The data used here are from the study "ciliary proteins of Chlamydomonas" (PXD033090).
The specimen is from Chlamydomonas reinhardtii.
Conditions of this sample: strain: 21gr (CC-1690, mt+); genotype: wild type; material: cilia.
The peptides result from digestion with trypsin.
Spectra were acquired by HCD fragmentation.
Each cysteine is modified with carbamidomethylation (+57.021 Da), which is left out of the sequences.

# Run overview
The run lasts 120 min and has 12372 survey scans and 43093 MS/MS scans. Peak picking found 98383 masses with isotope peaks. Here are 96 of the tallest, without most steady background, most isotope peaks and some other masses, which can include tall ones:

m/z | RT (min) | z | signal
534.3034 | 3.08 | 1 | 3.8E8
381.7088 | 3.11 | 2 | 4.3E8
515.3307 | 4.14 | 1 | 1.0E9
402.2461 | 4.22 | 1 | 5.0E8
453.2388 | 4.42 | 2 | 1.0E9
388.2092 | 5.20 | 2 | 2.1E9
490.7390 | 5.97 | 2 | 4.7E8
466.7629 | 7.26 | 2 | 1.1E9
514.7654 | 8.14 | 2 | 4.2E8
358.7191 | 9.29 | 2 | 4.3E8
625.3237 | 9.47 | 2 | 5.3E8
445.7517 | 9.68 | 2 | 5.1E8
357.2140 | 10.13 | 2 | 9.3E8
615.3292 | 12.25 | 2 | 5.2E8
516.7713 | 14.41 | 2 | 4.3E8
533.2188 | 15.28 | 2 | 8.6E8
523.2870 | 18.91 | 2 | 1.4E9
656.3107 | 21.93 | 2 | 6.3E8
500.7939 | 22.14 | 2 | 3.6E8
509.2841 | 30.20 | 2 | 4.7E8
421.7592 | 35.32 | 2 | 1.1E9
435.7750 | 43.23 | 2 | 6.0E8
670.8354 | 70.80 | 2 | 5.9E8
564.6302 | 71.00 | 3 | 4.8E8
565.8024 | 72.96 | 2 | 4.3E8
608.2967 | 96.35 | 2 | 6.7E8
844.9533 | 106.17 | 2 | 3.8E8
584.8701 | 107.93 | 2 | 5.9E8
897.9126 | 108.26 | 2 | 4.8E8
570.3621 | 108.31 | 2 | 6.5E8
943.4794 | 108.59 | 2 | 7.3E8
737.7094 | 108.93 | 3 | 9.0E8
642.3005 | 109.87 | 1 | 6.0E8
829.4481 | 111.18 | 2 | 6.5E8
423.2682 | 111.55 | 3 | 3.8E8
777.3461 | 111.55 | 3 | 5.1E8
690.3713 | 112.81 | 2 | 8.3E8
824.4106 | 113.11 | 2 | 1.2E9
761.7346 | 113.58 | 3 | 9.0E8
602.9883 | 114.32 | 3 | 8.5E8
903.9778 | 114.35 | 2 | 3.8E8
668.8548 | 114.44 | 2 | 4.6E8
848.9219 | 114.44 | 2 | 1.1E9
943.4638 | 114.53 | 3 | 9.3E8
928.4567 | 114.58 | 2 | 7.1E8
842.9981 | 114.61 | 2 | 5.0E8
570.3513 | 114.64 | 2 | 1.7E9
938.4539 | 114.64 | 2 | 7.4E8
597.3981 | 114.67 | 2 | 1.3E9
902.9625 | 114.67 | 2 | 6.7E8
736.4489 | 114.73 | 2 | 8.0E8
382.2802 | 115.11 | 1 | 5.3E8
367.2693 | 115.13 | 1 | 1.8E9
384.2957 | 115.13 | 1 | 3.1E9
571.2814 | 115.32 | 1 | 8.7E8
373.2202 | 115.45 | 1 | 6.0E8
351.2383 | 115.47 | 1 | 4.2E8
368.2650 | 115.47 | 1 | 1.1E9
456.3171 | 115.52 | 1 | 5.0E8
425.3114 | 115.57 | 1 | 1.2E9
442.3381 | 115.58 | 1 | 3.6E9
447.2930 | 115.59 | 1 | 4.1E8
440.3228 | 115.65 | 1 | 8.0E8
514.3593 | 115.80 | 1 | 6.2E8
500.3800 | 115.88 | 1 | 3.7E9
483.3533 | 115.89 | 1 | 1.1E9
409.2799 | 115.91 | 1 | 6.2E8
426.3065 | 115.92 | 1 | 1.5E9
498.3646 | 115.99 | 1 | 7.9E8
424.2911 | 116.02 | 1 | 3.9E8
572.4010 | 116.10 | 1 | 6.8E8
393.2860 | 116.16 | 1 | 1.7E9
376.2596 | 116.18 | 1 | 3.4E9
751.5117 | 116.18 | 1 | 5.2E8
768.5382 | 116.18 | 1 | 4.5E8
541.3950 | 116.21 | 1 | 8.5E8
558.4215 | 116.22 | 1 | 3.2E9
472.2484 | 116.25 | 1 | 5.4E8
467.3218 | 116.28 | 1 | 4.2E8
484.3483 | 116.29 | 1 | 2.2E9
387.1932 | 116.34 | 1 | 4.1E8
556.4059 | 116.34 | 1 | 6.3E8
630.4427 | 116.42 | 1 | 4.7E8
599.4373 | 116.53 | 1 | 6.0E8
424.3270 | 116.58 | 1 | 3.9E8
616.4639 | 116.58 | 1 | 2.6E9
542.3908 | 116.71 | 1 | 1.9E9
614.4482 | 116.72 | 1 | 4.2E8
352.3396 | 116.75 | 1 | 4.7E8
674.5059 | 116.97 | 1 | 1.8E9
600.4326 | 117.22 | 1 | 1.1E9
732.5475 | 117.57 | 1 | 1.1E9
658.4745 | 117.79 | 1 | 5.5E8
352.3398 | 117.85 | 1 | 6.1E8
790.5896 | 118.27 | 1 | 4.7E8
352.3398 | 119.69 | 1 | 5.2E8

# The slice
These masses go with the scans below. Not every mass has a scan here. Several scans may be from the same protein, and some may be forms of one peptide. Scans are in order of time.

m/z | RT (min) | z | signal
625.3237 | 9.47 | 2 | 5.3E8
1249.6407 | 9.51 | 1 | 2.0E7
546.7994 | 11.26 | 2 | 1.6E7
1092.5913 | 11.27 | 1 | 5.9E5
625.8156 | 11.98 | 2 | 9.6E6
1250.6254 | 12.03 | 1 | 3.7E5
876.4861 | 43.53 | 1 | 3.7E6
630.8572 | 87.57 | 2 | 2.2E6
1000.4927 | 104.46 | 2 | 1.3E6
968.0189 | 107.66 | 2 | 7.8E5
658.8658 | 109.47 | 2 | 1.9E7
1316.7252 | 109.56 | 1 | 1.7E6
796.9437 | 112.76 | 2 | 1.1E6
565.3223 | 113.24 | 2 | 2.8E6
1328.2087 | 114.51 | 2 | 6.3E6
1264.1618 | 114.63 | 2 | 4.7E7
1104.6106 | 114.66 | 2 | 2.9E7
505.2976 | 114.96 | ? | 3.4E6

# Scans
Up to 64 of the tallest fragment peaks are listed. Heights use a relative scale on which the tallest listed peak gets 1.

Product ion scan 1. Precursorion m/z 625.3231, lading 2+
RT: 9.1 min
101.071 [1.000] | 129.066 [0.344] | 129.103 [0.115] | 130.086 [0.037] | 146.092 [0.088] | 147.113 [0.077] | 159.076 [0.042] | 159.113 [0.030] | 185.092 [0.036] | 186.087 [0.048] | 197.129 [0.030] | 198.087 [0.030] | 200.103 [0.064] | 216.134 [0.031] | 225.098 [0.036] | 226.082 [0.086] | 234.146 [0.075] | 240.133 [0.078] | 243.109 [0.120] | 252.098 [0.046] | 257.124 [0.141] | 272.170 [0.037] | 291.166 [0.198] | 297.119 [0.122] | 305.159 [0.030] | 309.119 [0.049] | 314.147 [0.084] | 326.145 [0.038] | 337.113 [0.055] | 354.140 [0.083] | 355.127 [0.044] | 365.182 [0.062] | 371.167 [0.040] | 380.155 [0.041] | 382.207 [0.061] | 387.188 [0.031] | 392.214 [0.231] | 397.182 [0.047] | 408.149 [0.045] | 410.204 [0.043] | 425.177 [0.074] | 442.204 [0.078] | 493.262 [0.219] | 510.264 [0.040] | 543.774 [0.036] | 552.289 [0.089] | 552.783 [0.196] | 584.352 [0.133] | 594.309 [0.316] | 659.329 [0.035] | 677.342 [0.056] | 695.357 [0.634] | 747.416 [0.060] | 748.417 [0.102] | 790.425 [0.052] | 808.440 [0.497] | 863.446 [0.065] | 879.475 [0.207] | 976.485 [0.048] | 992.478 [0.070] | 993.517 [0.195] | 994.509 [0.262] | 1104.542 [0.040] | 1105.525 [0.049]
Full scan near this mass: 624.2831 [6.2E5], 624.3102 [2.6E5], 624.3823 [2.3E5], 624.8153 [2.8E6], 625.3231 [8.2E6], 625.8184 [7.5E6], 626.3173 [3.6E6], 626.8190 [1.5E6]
Matched peaks:
m/z 147.113: y(1) +K
m/z 234.146: y(2) +S
m/z 291.166: y(3) +G
m/z 392.214: y(4) +T
m/z 493.262: y(5) +T
m/z 594.309: y(6) +T
m/z 695.357: y(7) +T
m/z 808.440: y(8) +L
m/z 879.475: y(9) +A
m/z 993.517: y(10) +N
m/z 129.066: b(2) +GA
m/z 257.124: b(3) +Q
m/z 371.167: b(4) +N
m/z 442.204: b(5) +A
m/z 129.103: y(1)-H2O
m/z 130.086: y(1)-NH3
m/z 216.134: y(2)-H2O
m/z 677.342: y(7)-H2O
m/z 790.425: y(8)-H2O
m/z 976.485: y(10)-NH3
m/z 1104.542: y(11)-NH3
m/z 552.289: y(11)-H2O++
m/z 552.783: y(11)-NH3++
m/z 354.140: b(4)-NH3
m/z 425.177: b(5)-NH3
m/z 101.071: a(2)
m/z 159.076: int. TG
m/z 186.087: int. NA
m/z 200.103: int. AQ
m/z 243.109: int. QN
m/z 314.147: int. AQN
Possible identities: {"GAQNALTTTTGSK": 0.99}
From: Uncharacterized protein (CHLRE_09g392867v5, A0A2K3DCH9)

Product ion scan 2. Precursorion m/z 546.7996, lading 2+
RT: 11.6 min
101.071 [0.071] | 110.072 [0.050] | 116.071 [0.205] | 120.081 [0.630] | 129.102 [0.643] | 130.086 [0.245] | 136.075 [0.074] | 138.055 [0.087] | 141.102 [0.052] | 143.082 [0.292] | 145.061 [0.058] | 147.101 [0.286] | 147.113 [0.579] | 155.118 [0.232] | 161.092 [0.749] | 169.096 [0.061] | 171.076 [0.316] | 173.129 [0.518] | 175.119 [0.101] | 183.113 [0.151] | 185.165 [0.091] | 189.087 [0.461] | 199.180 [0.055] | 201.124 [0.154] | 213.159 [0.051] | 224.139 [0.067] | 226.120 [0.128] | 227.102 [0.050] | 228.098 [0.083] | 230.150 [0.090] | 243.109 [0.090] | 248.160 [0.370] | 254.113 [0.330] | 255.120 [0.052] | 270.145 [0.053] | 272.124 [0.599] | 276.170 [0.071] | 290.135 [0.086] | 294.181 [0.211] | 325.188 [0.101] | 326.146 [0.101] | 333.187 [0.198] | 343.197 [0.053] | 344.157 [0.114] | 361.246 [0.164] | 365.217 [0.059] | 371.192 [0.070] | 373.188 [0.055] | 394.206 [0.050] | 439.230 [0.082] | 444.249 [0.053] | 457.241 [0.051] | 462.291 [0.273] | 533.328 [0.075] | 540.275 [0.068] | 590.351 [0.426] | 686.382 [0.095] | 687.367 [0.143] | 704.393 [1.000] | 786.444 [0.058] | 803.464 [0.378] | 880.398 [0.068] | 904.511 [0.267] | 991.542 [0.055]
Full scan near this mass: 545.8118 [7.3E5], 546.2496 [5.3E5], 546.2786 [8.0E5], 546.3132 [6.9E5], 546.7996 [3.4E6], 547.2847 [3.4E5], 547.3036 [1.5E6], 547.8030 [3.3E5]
Matched peaks:
m/z 147.113: y(1) +K
m/z 248.160: y(2) +T
m/z 361.246: y(3) +L
m/z 462.291: y(4) +T
m/z 533.328: y(5) +A
m/z 590.351: y(6) +G
m/z 704.393: y(7) +N
m/z 803.464: y(8) +V
m/z 904.511: y(9) +T
m/z 991.542: y(10) +S
m/z 189.087: b(2) +TS
m/z 290.135: b(3) +T
m/z 129.102: y(1)-H2O
m/z 130.086: y(1)-NH3
m/z 230.150: y(2)-H2O
m/z 686.382: y(7)-H2O
m/z 687.367: y(7)-NH3
m/z 444.249: y(9)-NH3++
m/z 171.076: b(2)-H2O
m/z 272.124: b(3)-H2O
m/z 371.192: b(4)-H2O
m/z 161.092: a(2)
m/z 173.129: int. TV-CO
m/z 183.113: int. TV-H2O
m/z 201.124: int. TV
m/z 243.109: int. NGA
m/z 343.197: int. GATL
m/z 344.157: int. NGAT
Possible identities: {"TSTVNGATLTK": 0.99}
From: Uncharacterized protein (CHLRE_09g392867v5, A0A2K3DCH9)

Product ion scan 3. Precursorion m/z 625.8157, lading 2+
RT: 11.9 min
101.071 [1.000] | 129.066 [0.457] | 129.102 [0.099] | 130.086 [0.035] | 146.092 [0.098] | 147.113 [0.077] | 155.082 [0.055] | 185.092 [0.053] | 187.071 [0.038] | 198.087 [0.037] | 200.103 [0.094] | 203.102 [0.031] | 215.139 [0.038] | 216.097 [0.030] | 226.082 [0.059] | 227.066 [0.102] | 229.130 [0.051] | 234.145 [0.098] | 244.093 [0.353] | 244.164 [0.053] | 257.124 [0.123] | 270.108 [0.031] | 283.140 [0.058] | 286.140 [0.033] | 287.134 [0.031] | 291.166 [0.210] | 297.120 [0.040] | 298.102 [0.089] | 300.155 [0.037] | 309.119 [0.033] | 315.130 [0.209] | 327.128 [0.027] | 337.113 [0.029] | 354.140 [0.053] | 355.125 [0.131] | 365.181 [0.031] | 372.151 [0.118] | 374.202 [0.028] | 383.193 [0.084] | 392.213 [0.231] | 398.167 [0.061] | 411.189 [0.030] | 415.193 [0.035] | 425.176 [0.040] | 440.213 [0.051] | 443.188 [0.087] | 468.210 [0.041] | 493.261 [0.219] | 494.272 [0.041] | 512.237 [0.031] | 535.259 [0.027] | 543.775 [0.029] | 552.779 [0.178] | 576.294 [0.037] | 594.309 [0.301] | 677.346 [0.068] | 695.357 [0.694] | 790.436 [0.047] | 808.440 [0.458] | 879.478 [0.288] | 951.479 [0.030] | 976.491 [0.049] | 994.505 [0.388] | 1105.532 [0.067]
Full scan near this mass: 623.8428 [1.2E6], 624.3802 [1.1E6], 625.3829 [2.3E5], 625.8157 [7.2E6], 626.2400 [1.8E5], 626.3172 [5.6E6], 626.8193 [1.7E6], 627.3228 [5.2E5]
Compared with scan 1, the neutral mass is about 0.99 Da heavier. The peaks in common include that scan's y(2), y(3), y(4), y(5), y(6), y(7), y(8) and y(9). Moved by the same mass: scan 1's b(4) to 372.151, b(5) to 443.188, y(10) to 994.505.
Matched peaks:
m/z 147.113: y(1) +K
m/z 234.145: y(2) +S
m/z 291.166: y(3) +G
m/z 392.213: y(4) +T
m/z 493.261: y(5) +T
m/z 594.309: y(6) +T
m/z 695.357: y(7) +T
m/z 808.440: y(8) +L
m/z 879.478: y(9) +A
m/z 994.505: y(10) +N[Deamidated]
m/z 129.066: b(2) +GA
m/z 257.124: b(3) +Q
m/z 372.151: b(4) +N[Deamidated]
m/z 443.188: b(5) +A
m/z 129.102: y(1)-H2O
m/z 130.086: y(1)-NH3
m/z 374.202: y(4)-H2O
m/z 576.294: y(6)-H2O
m/z 677.346: y(7)-H2O
m/z 790.436: y(8)-H2O
m/z 976.491: y(10)-H2O
m/z 1105.532: y(11)-NH3
m/z 552.779: y(11)-H2O++
m/z 354.140: b(4)-H2O
m/z 355.125: b(4)-NH3
m/z 425.176: b(5)-H2O
m/z 101.071: a(2)
m/z 229.130: a(3)
m/z 415.193: a(5)
m/z 185.092: int. TT-H2O
m/z 187.071: int. N[Deamidated]A
m/z 200.103: int. AQ
m/z 203.102: int. TT
m/z 215.139: int. LT
m/z 216.097: int. QN[Deamidated]-CO
m/z 244.093: int. QN[Deamidated]
m/z 300.155: int. N[Deamidated]AL
m/z 315.130: int. AQN[Deamidated]
Possible identities: {"GAQN[Deamidated]ALTTTTGSK": 0.99}
From: Uncharacterized protein (CHLRE_09g392867v5, A0A2K3DCH9)

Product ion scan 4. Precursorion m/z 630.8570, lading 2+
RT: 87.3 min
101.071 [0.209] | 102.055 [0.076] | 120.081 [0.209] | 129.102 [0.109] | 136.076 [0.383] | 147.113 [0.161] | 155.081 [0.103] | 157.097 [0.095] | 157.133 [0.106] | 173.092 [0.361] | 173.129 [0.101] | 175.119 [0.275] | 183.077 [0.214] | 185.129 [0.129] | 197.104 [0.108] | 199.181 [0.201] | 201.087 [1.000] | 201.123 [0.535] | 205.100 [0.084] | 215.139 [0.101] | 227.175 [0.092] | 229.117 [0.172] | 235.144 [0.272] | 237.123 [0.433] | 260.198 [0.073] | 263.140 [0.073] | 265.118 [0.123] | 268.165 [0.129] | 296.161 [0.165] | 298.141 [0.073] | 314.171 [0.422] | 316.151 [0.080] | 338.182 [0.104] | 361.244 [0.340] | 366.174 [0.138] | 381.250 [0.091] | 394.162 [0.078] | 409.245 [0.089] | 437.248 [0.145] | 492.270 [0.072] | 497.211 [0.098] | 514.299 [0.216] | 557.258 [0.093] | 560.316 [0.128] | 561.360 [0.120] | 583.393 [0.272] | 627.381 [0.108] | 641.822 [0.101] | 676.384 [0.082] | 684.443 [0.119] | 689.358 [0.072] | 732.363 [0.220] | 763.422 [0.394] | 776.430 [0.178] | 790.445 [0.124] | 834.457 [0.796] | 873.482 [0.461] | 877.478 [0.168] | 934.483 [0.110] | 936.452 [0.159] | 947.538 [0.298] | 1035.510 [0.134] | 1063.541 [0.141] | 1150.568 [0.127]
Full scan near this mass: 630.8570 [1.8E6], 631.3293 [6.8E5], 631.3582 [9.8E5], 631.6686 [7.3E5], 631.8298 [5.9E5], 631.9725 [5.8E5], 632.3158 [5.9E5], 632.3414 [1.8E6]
Matched peaks:
m/z 147.113: y(1) +K
m/z 260.198: y(2) +L
m/z 361.244: y(3) +T
m/z 561.360: y(5) +TV
m/z 676.384: y(6) +D
m/z 763.422: y(7) +S
m/z 834.457: y(8) +A
m/z 947.538: y(9) +L
m/z 201.087: b(2) +EA
m/z 314.171: b(3) +L
m/z 129.102: y(1)-H2O
m/z 183.077: b(2)-H2O
m/z 296.161: b(3)-H2O
m/z 409.245: b(4)-H2O
m/z 102.055: a(1)
m/z 173.092: a(2)
m/z 298.141: int. DTV-H2O
m/z 316.151: int. DTV
Possible identities: {"EALLASDTVTLK": 0.99}
From: Uncharacterized protein (CHLRE_09g392867v5, A0A2K3DCH9)

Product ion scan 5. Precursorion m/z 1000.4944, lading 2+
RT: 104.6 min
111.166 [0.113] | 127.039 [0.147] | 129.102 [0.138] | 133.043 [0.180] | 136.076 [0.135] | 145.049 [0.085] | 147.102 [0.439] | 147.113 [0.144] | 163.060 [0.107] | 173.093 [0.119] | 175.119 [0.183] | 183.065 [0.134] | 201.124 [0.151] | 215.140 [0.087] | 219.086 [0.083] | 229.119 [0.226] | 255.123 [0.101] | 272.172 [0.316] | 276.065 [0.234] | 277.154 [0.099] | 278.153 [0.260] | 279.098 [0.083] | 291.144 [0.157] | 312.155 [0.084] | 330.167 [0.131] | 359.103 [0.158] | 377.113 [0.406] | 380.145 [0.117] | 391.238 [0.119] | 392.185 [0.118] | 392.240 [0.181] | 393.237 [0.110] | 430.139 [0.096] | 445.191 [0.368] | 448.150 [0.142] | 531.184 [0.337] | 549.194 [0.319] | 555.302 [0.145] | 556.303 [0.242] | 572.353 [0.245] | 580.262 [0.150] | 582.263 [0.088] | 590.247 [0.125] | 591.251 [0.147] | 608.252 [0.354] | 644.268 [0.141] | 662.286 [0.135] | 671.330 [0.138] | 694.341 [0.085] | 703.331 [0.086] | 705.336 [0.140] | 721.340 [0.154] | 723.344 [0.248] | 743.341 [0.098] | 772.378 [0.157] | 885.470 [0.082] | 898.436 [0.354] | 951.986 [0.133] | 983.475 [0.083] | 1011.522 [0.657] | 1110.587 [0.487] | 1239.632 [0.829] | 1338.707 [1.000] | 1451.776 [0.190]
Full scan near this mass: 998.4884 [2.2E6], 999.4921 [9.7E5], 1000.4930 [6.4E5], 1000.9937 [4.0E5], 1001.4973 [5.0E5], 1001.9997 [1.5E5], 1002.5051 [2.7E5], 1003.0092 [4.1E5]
Matched peaks:
m/z 175.119: y(1) +R
m/z 272.172: y(2) +P
m/z 572.353: y(5) +ATK
m/z 898.436: y(9)
m/z 1011.522: y(10) +L
m/z 1110.587: y(11) +V
m/z 1239.632: y(12) +E
m/z 1338.707: y(13) +V
m/z 1451.776: y(14) +I
m/z 173.093: b(2) +AT
m/z 448.150: b(4) +CD
m/z 549.194: b(5) +T
m/z 662.286: b(6) +I
m/z 430.139: b(4)-H2O
m/z 531.184: b(5)-H2O
m/z 644.268: b(6)-H2O
m/z 743.341: b(7)-H2O
m/z 201.124: int. VE-CO
m/z 215.140: int. TI
m/z 229.119: int. VE
m/z 276.065: int. CD
m/z 312.155: int. DTI-H2O
m/z 330.167: int. DTI
m/z 359.103: int. TCD-H2O
m/z 377.113: int. TCD
m/z 133.043: imm(C(cam))
Possible identities: {"ATCDTIVEVLN[Ammonia-loss]GGDATKPR": 0.70, "something unlisted": 0.30}
From: Uncharacterized protein (CHLRE_09g392867v5, A0A2K3DCH9), if the peptide is right

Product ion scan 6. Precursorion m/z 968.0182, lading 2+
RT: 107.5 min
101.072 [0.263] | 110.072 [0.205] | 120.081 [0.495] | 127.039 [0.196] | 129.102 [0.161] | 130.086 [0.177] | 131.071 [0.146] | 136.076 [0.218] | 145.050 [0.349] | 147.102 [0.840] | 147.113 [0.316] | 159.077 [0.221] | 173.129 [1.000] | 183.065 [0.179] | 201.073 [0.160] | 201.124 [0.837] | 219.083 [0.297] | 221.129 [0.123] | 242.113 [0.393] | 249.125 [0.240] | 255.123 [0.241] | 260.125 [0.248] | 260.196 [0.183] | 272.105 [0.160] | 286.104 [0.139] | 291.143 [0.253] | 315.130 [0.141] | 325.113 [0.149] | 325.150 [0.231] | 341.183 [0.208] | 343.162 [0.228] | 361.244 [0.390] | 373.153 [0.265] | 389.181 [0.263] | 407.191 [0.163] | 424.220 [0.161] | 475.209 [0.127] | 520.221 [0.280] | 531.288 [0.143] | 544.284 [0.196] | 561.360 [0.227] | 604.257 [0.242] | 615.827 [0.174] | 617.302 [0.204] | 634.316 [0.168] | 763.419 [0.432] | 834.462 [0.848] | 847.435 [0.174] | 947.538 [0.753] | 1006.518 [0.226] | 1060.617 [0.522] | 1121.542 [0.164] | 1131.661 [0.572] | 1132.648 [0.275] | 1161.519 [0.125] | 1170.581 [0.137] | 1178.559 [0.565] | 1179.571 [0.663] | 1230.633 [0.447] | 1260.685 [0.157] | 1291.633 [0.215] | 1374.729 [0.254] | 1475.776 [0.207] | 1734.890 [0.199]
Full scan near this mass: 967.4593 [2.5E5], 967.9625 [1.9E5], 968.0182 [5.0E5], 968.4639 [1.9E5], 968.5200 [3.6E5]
Against scan 4, the neutral mass is about 674.32 Da heavier. The peaks in common include scan 4's y(1), y(2), y(3), y(5), y(7), y(8) and y(9).
Matched peaks:
m/z 147.113: y(1) +K
m/z 260.196: y(2) +L
m/z 361.244: y(3) +T
m/z 561.360: y(5) +TV
m/z 763.419: y(7) +SD
m/z 834.462: y(8) +A
m/z 947.538: y(9) +L
m/z 1060.617: y(10) +L
m/z 1131.661: y(11) +A
m/z 1260.685: y(12) +E
m/z 1374.729: y(13) +N
m/z 1475.776: y(14) +T
m/z 1734.890: y(17) +TGT
m/z 201.124: b(2) +TV
m/z 129.102: y(1)-H2O
m/z 130.086: y(1)-NH3
m/z 341.183: b(4)-H2O
m/z 173.129: a(2)
m/z 242.113: int. TGT-H2O
m/z 260.125: int. TGT
m/z 315.130: int. NEA
Possible identities: {"TVTGTTNEALLASDTVTLK": 0.99}
From: Uncharacterized protein (CHLRE_09g392867v5, A0A2K3DCH9)

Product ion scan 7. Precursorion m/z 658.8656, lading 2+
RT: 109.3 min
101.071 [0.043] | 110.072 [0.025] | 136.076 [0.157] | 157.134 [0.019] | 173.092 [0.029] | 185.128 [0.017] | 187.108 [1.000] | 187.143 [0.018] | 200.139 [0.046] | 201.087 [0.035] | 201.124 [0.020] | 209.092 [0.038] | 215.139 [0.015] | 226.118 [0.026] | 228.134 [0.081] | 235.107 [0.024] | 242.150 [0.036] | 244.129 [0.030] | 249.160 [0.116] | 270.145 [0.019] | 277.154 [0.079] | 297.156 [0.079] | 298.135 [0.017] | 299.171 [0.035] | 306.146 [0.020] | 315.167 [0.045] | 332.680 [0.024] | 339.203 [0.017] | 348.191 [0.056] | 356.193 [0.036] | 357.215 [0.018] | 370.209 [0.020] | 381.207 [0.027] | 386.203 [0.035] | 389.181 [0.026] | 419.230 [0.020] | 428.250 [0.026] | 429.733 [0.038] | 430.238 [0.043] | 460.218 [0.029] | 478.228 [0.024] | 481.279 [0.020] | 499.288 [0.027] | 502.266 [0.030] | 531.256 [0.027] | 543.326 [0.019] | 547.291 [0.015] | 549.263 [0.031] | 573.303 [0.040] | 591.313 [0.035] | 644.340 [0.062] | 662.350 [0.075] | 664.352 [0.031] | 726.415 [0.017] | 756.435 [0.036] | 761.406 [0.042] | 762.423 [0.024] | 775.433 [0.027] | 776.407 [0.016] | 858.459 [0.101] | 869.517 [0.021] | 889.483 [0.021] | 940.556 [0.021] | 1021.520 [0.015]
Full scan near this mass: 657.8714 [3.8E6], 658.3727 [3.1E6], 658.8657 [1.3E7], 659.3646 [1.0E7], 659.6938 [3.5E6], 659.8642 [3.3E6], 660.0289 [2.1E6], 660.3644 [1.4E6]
Matched peaks:
m/z 187.108: y(2) +PA
m/z 315.167: y(3) +Q
m/z 428.250: y(4) +I
m/z 726.415: y(7) +AIN
m/z 277.154: b(2) +IY
m/z 348.191: b(3) +A
m/z 419.230: b(4) +A
m/z 591.313: b(6) +TA
m/z 662.350: b(7) +A
m/z 775.433: b(8) +I
m/z 889.483: b(9) +N
m/z 297.156: y(3)-H2O
m/z 502.266: b(5)-H2O
m/z 573.303: b(6)-H2O
m/z 644.340: b(7)-H2O
m/z 249.160: a(2)
m/z 157.134: int. AI-CO
m/z 173.092: int. AT
m/z 185.128: int. AI
m/z 200.139: int. IN-CO
m/z 226.118: int. QP
m/z 228.134: int. IN
m/z 235.107: int. YA
m/z 242.150: int. IQ
m/z 244.129: int. AAT
m/z 299.171: int. AIN
m/z 306.146: int. YAA
m/z 339.203: int. IQP
m/z 356.193: int. NIQ
m/z 357.215: int. TAAI
m/z 370.209: int. AAIN
m/z 101.071: imm(Q)
m/z 136.076: imm(Y)
Possible identities: {"IYAATAAINIQPA": 0.99}
From: Uncharacterized protein (CHLRE_09g392867v5, A0A2K3DCH9)

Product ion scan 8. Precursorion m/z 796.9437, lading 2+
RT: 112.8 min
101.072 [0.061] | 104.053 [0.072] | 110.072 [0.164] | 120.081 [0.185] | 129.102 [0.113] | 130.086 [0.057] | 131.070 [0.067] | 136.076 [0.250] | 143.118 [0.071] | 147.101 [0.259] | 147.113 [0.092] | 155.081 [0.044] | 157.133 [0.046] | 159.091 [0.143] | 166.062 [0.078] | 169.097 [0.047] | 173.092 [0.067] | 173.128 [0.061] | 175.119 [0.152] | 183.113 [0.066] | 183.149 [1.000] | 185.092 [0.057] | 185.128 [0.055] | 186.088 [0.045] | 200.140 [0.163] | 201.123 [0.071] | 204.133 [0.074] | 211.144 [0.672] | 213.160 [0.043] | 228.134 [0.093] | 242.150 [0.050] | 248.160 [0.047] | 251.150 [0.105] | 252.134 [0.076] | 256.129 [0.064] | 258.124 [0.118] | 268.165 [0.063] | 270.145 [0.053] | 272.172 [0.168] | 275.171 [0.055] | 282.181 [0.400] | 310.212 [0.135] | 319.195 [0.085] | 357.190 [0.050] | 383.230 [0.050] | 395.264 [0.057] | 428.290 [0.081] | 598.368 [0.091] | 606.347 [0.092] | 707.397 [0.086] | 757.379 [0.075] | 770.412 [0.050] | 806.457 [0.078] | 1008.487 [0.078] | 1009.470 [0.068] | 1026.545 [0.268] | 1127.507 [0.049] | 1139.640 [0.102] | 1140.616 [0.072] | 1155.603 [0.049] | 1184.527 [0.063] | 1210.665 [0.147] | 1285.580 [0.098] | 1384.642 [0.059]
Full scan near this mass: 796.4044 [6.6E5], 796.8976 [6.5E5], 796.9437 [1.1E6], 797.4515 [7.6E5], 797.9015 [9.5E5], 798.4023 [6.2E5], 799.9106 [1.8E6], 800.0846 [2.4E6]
Matched peaks:
m/z 147.113: y(1) +K
m/z 248.160: y(2) +T
m/z 319.195: y(3) +A
m/z 606.347: y(6) +SSI
m/z 707.397: y(7) +T
m/z 806.457: y(8) +V
m/z 1026.545: y(10) +GY
m/z 1139.640: y(11) +L
m/z 1210.665: y(12) +A
m/z 173.092: b(2) +AT
m/z 270.145: b(3) +P
m/z 383.230: b(4) +I
m/z 129.102: y(1)-H2O
m/z 130.086: y(1)-NH3
m/z 155.081: b(2)-H2O
m/z 252.134: b(3)-H2O
m/z 242.150: a(3)
m/z 282.181: int. PIA
m/z 395.264: int. PIAL
m/z 136.076: imm(Y)
Possible identities: {"ATPIALGYVTSSIATK": 0.90}
From: Uncharacterized protein (CHLRE_09g392867v5, A0A2K3DCH9)

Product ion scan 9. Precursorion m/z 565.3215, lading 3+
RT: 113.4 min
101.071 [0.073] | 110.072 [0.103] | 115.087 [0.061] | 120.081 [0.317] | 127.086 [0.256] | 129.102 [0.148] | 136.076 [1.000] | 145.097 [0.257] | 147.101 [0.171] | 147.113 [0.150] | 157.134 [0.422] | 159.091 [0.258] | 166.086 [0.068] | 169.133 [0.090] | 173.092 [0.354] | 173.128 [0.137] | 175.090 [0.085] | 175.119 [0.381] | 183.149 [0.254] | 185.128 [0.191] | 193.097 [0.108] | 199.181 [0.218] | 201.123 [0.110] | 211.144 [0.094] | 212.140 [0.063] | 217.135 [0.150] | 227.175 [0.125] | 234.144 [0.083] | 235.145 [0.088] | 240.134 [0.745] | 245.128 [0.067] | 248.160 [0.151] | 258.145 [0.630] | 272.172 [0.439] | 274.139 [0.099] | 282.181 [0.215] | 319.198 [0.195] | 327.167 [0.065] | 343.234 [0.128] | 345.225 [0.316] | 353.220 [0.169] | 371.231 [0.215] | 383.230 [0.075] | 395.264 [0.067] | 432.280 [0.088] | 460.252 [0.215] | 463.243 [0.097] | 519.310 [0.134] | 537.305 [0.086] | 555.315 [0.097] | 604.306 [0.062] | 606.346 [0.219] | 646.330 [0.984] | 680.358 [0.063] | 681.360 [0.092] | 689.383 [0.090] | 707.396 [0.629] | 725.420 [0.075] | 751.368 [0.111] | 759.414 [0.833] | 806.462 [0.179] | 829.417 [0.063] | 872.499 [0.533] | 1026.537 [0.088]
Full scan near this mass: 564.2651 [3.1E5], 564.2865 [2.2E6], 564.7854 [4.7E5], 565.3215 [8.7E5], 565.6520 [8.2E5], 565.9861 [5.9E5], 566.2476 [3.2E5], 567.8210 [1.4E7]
Relative to scan 8, the neutral mass is about 101.07 Da heavier. Shared peaks include scan 8's y(1), y(2), y(3), y(6), y(7), y(8) and y(10).
Matched peaks:
m/z 147.113: y(1) +K
m/z 248.160: y(2) +T
m/z 319.198: y(3) +A
m/z 432.280: y(4) +I
m/z 519.310: y(5) +S
m/z 606.346: y(6) +S
m/z 707.396: y(7) +T
m/z 806.462: y(8) +V
m/z 1026.537: y(10) +GY
m/z 173.092: b(2) +TA
m/z 274.139: b(3) +T
m/z 555.315: b(6) +PIA
m/z 725.420: b(8) +LG
m/z 129.102: y(1)-H2O
m/z 689.383: y(7)-H2O
m/z 537.305: b(6)-H2O
m/z 145.097: a(2)
m/z 282.181: int. PIA
m/z 383.230: int. ATPI
m/z 395.264: int. PIAL
m/z 136.076: imm(Y)
Possible identities: {"TATPIALGYVTSSIATK": 0.90}
From: Uncharacterized protein (CHLRE_09g392867v5, A0A2K3DCH9)

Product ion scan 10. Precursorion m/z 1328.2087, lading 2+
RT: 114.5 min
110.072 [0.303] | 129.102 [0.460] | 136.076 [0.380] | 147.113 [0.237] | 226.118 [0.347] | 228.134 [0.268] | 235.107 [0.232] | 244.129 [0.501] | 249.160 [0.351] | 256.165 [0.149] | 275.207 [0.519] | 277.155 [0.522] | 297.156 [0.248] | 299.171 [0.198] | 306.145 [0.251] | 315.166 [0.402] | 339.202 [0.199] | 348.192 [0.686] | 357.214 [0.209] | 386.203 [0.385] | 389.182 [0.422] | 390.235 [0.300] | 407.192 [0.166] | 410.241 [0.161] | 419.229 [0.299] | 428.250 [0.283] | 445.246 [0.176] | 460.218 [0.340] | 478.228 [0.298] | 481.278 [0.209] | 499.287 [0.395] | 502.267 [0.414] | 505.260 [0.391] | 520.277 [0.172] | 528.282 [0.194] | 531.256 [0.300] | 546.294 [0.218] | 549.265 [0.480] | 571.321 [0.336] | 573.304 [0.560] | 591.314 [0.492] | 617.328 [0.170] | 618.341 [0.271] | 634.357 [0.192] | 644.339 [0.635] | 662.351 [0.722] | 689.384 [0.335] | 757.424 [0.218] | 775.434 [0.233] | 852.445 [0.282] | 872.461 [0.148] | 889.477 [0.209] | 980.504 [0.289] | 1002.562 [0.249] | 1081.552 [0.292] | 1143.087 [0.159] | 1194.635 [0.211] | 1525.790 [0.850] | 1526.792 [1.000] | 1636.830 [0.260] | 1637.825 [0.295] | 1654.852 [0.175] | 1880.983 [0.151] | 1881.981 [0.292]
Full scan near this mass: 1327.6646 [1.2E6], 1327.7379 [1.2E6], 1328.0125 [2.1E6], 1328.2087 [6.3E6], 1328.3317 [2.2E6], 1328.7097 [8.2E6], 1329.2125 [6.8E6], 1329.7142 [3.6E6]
Against scan 7, the neutral mass is about 1338.69 Da heavier. Recurring here: scan 7's b(2), b(3), b(4), b(6), b(7), b(8) and b(9). Shifted by that mass: scan 7's y(2) to 1525.790 (y(14) here).
Matched peaks:
m/z 147.113: y(1) +K
m/z 275.207: y(2) +K
m/z 390.235: y(3) +D
m/z 505.260: y(4) +D
m/z 618.341: y(5) +I
m/z 689.384: y(6) +A
m/z 852.445: y(7) +Y
m/z 980.504: y(9) +GA
m/z 1081.552: y(10) +T
m/z 1194.635: y(11) +L
m/z 1525.790: y(14) +PAY
m/z 1880.983: y(17) +NIQ
m/z 277.155: b(2) +IY
m/z 348.192: b(3) +A
m/z 419.229: b(4) +A
m/z 520.277: b(5) +T
m/z 591.314: b(6) +A
m/z 662.351: b(7) +A
m/z 775.434: b(8) +I
m/z 889.477: b(9) +N
m/z 1002.562: b(10) +I
m/z 129.102: y(1)-H2O
m/z 1636.830: y(15)-NH3
m/z 502.267: b(5)-H2O
m/z 573.304: b(6)-H2O
m/z 644.339: b(7)-H2O
m/z 757.424: b(8)-H2O
m/z 249.160: a(2)
m/z 634.357: a(7)
m/z 226.118: int. QP
m/z 228.134: int. IN
m/z 235.107: int. YA
m/z 244.129: int. DK
m/z 256.165: int. AAI
m/z 297.156: int. QPA
m/z 299.171: int. AIN
m/z 306.145: int. YAA
m/z 315.166: int. AATA
m/z 339.202: int. IQP
m/z 357.214: int. TAAI
m/z 407.192: int. YAAT
m/z 410.241: int. IQPA
m/z 445.246: int. PAYL
m/z 460.218: int. QPAY
m/z 546.294: int. PAYLT
m/z 136.076: imm(Y)
m/z 1526.792: y(14) isotope
m/z 1637.825: y(15)-NH3 isotope
m/z 1881.981: y(17) isotope
Possible identities: {"IYAATAAINIQPAYLTGAYAIDDKK": 0.99}
From: Uncharacterized protein (CHLRE_09g392867v5, A0A2K3DCH9)

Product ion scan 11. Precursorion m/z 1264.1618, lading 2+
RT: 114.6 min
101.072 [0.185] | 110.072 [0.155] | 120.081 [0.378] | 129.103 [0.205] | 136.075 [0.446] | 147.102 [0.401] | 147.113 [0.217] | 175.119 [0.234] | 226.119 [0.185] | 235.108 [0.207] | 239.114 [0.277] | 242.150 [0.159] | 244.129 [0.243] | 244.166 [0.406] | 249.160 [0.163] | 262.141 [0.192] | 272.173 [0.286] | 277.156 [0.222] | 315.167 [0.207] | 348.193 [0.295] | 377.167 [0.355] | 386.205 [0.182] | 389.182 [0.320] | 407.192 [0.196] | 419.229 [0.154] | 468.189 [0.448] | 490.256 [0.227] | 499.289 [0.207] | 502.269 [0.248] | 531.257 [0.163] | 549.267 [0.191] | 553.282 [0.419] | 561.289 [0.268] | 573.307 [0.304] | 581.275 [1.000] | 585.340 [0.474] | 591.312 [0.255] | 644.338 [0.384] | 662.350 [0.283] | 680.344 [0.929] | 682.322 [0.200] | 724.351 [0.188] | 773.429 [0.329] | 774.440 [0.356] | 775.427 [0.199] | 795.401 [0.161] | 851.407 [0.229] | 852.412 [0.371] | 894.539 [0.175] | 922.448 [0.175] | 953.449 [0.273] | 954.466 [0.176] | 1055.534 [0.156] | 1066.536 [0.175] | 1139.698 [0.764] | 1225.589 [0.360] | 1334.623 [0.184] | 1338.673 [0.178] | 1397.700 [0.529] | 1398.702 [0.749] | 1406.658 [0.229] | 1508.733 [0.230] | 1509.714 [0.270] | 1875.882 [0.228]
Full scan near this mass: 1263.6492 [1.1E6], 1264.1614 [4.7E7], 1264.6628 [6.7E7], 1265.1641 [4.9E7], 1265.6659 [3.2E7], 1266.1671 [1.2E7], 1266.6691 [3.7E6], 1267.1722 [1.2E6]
Against scan 10, this peptide measures about 128.09 Da lighter. Recurring here: scan 10's b(2), b(3), b(4), b(6), b(7), b(8) and y(1). Shifted by that mass: that scan's y(3) to 262.141 (y(2) here), y(4) to 377.167 (y(3) here), y(5) to 490.256 (y(4) here), y(6) to 561.289 (y(5) here), y(7) to 724.351 (y(6) here).
Matched peaks:
m/z 147.113: y(1) +K
m/z 262.141: y(2) +D
m/z 377.167: y(3) +D
m/z 490.256: y(4) +I
m/z 561.289: y(5) +A
m/z 724.351: y(6) +Y
m/z 795.401: y(7) +A
m/z 852.412: y(8) +G
m/z 953.449: y(9) +T
m/z 1066.536: y(10) +L
m/z 1397.700: y(13) +PAY
m/z 277.156: b(2) +IY
m/z 348.193: b(3) +A
m/z 419.229: b(4) +A
m/z 591.312: b(6) +TA
m/z 662.350: b(7) +A
m/z 775.427: b(8) +I
m/z 129.103: y(1)-H2O
m/z 244.129: y(2)-H2O
m/z 1508.733: y(14)-NH3
m/z 502.269: b(5)-H2O
m/z 573.307: b(6)-H2O
m/z 644.338: b(7)-H2O
m/z 249.160: a(2)
m/z 315.167: int. AATA
m/z 407.192: int. YAAT
m/z 101.072: imm(Q)
m/z 136.075: imm(Y)
m/z 1398.702: y(13) isotope
Possible identities: {"IYAATAAINIQPAYLTGAYAIDDK": 0.99}
From: Uncharacterized protein (CHLRE_09g392867v5, A0A2K3DCH9)

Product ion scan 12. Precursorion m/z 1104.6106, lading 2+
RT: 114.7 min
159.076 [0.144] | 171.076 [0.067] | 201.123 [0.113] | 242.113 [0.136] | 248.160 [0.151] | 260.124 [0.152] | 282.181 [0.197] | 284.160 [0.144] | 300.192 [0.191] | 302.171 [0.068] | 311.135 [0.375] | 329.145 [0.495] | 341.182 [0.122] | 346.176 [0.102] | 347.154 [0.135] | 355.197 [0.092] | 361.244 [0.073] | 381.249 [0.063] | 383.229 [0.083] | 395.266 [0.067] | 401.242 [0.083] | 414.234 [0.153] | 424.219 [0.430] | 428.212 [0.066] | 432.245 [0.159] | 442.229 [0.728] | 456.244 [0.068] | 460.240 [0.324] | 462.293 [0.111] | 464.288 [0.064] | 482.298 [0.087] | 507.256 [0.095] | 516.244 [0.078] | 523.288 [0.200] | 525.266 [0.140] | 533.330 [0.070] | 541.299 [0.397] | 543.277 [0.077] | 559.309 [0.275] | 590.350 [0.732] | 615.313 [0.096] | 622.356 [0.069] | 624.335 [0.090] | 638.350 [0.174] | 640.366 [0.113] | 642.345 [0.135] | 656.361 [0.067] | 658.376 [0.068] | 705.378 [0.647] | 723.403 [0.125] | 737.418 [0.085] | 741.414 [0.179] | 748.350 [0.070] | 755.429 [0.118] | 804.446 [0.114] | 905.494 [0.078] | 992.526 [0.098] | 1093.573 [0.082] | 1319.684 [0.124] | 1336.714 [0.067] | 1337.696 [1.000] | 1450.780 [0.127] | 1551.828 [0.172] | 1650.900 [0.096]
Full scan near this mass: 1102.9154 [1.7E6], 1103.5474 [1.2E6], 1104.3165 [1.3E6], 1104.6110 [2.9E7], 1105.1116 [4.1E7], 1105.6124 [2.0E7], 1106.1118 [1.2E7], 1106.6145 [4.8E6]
Compared with scan 2, this peptide measures about 1115.62 Da heavier. The peaks in common include that scan's y(2), y(3), y(4), y(5) and y(6).
Matched peaks:
m/z 248.160: y(2) +TK
m/z 361.244: y(3) +L
m/z 462.293: y(4) +T
m/z 533.330: y(5) +A
m/z 590.350: y(6) +G
m/z 1336.714: y(13)
m/z 159.076: b(2) +SA
m/z 260.124: b(3) +T
m/z 347.154: b(4) +S
m/z 460.240: b(5) +I
m/z 559.309: b(6) +V
m/z 658.376: b(7) +V
m/z 1319.684: y(13)-NH3
m/z 242.113: b(3)-H2O
m/z 329.145: b(4)-H2O
m/z 442.229: b(5)-H2O
m/z 541.299: b(6)-H2O
m/z 640.366: b(7)-H2O
m/z 741.414: b(8)-H2O
m/z 432.245: a(5)
m/z 282.181: int. SIV-H2O
m/z 284.160: int. TSI-H2O
m/z 300.192: int. SIV
m/z 302.171: int. TSI
m/z 346.176: int. PFT
m/z 401.242: int. TSIV
Possible identities: {"SATSIVVTLPFTSTVNGATLTK": 0.99}
From: Uncharacterized protein (CHLRE_09g392867v5, A0A2K3DCH9)

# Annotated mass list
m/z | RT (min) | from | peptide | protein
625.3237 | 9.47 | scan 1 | GAQNALTTTTGSK | Uncharacterized protein (A0A2K3DCH9)
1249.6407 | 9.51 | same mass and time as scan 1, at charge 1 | GAQNALTTTTGSK | Uncharacterized protein (A0A2K3DCH9)
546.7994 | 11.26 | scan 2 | TSTVNGATLTK | Uncharacterized protein (A0A2K3DCH9)
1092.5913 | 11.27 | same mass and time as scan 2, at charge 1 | TSTVNGATLTK | Uncharacterized protein (A0A2K3DCH9)
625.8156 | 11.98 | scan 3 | GAQN[Deamidated]ALTTTTGSK | Uncharacterized protein (A0A2K3DCH9)
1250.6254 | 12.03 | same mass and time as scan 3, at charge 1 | GAQN[Deamidated]ALTTTTGSK | Uncharacterized protein (A0A2K3DCH9)
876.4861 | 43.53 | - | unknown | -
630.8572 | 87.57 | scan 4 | EALLASDTVTLK | Uncharacterized protein (A0A2K3DCH9)
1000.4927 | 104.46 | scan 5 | ATCDTIVEVLN[Ammonia-loss]GGDATKPR (uncertain) | Uncharacterized protein (A0A2K3DCH9), if the peptide is right
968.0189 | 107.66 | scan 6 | TVTGTTNEALLASDTVTLK | Uncharacterized protein (A0A2K3DCH9)
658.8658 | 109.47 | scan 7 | IYAATAAINIQPA | Uncharacterized protein (A0A2K3DCH9)
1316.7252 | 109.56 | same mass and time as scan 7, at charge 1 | IYAATAAINIQPA | Uncharacterized protein (A0A2K3DCH9)
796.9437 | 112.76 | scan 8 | ATPIALGYVTSSIATK | Uncharacterized protein (A0A2K3DCH9)
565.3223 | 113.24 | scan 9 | TATPIALGYVTSSIATK | Uncharacterized protein (A0A2K3DCH9)
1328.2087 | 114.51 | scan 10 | IYAATAAINIQPAYLTGAYAIDDKK | Uncharacterized protein (A0A2K3DCH9)
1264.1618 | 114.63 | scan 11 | IYAATAAINIQPAYLTGAYAIDDK | Uncharacterized protein (A0A2K3DCH9)
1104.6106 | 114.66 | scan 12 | SATSIVVTLPFTSTVNGATLTK | Uncharacterized protein (A0A2K3DCH9)
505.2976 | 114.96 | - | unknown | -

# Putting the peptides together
- Scans 1, 2, 3, 4, 6, 7, 8, 9, 10, 11 and 12: 10 peptides of Uncharacterized protein (CHLRE_09g392867v5, A0A2K3DCH9). These scans cover residues 1373-1394, 1469-1485 and 1645-1701 of its 4389 residues. Scan 5 may belong here too.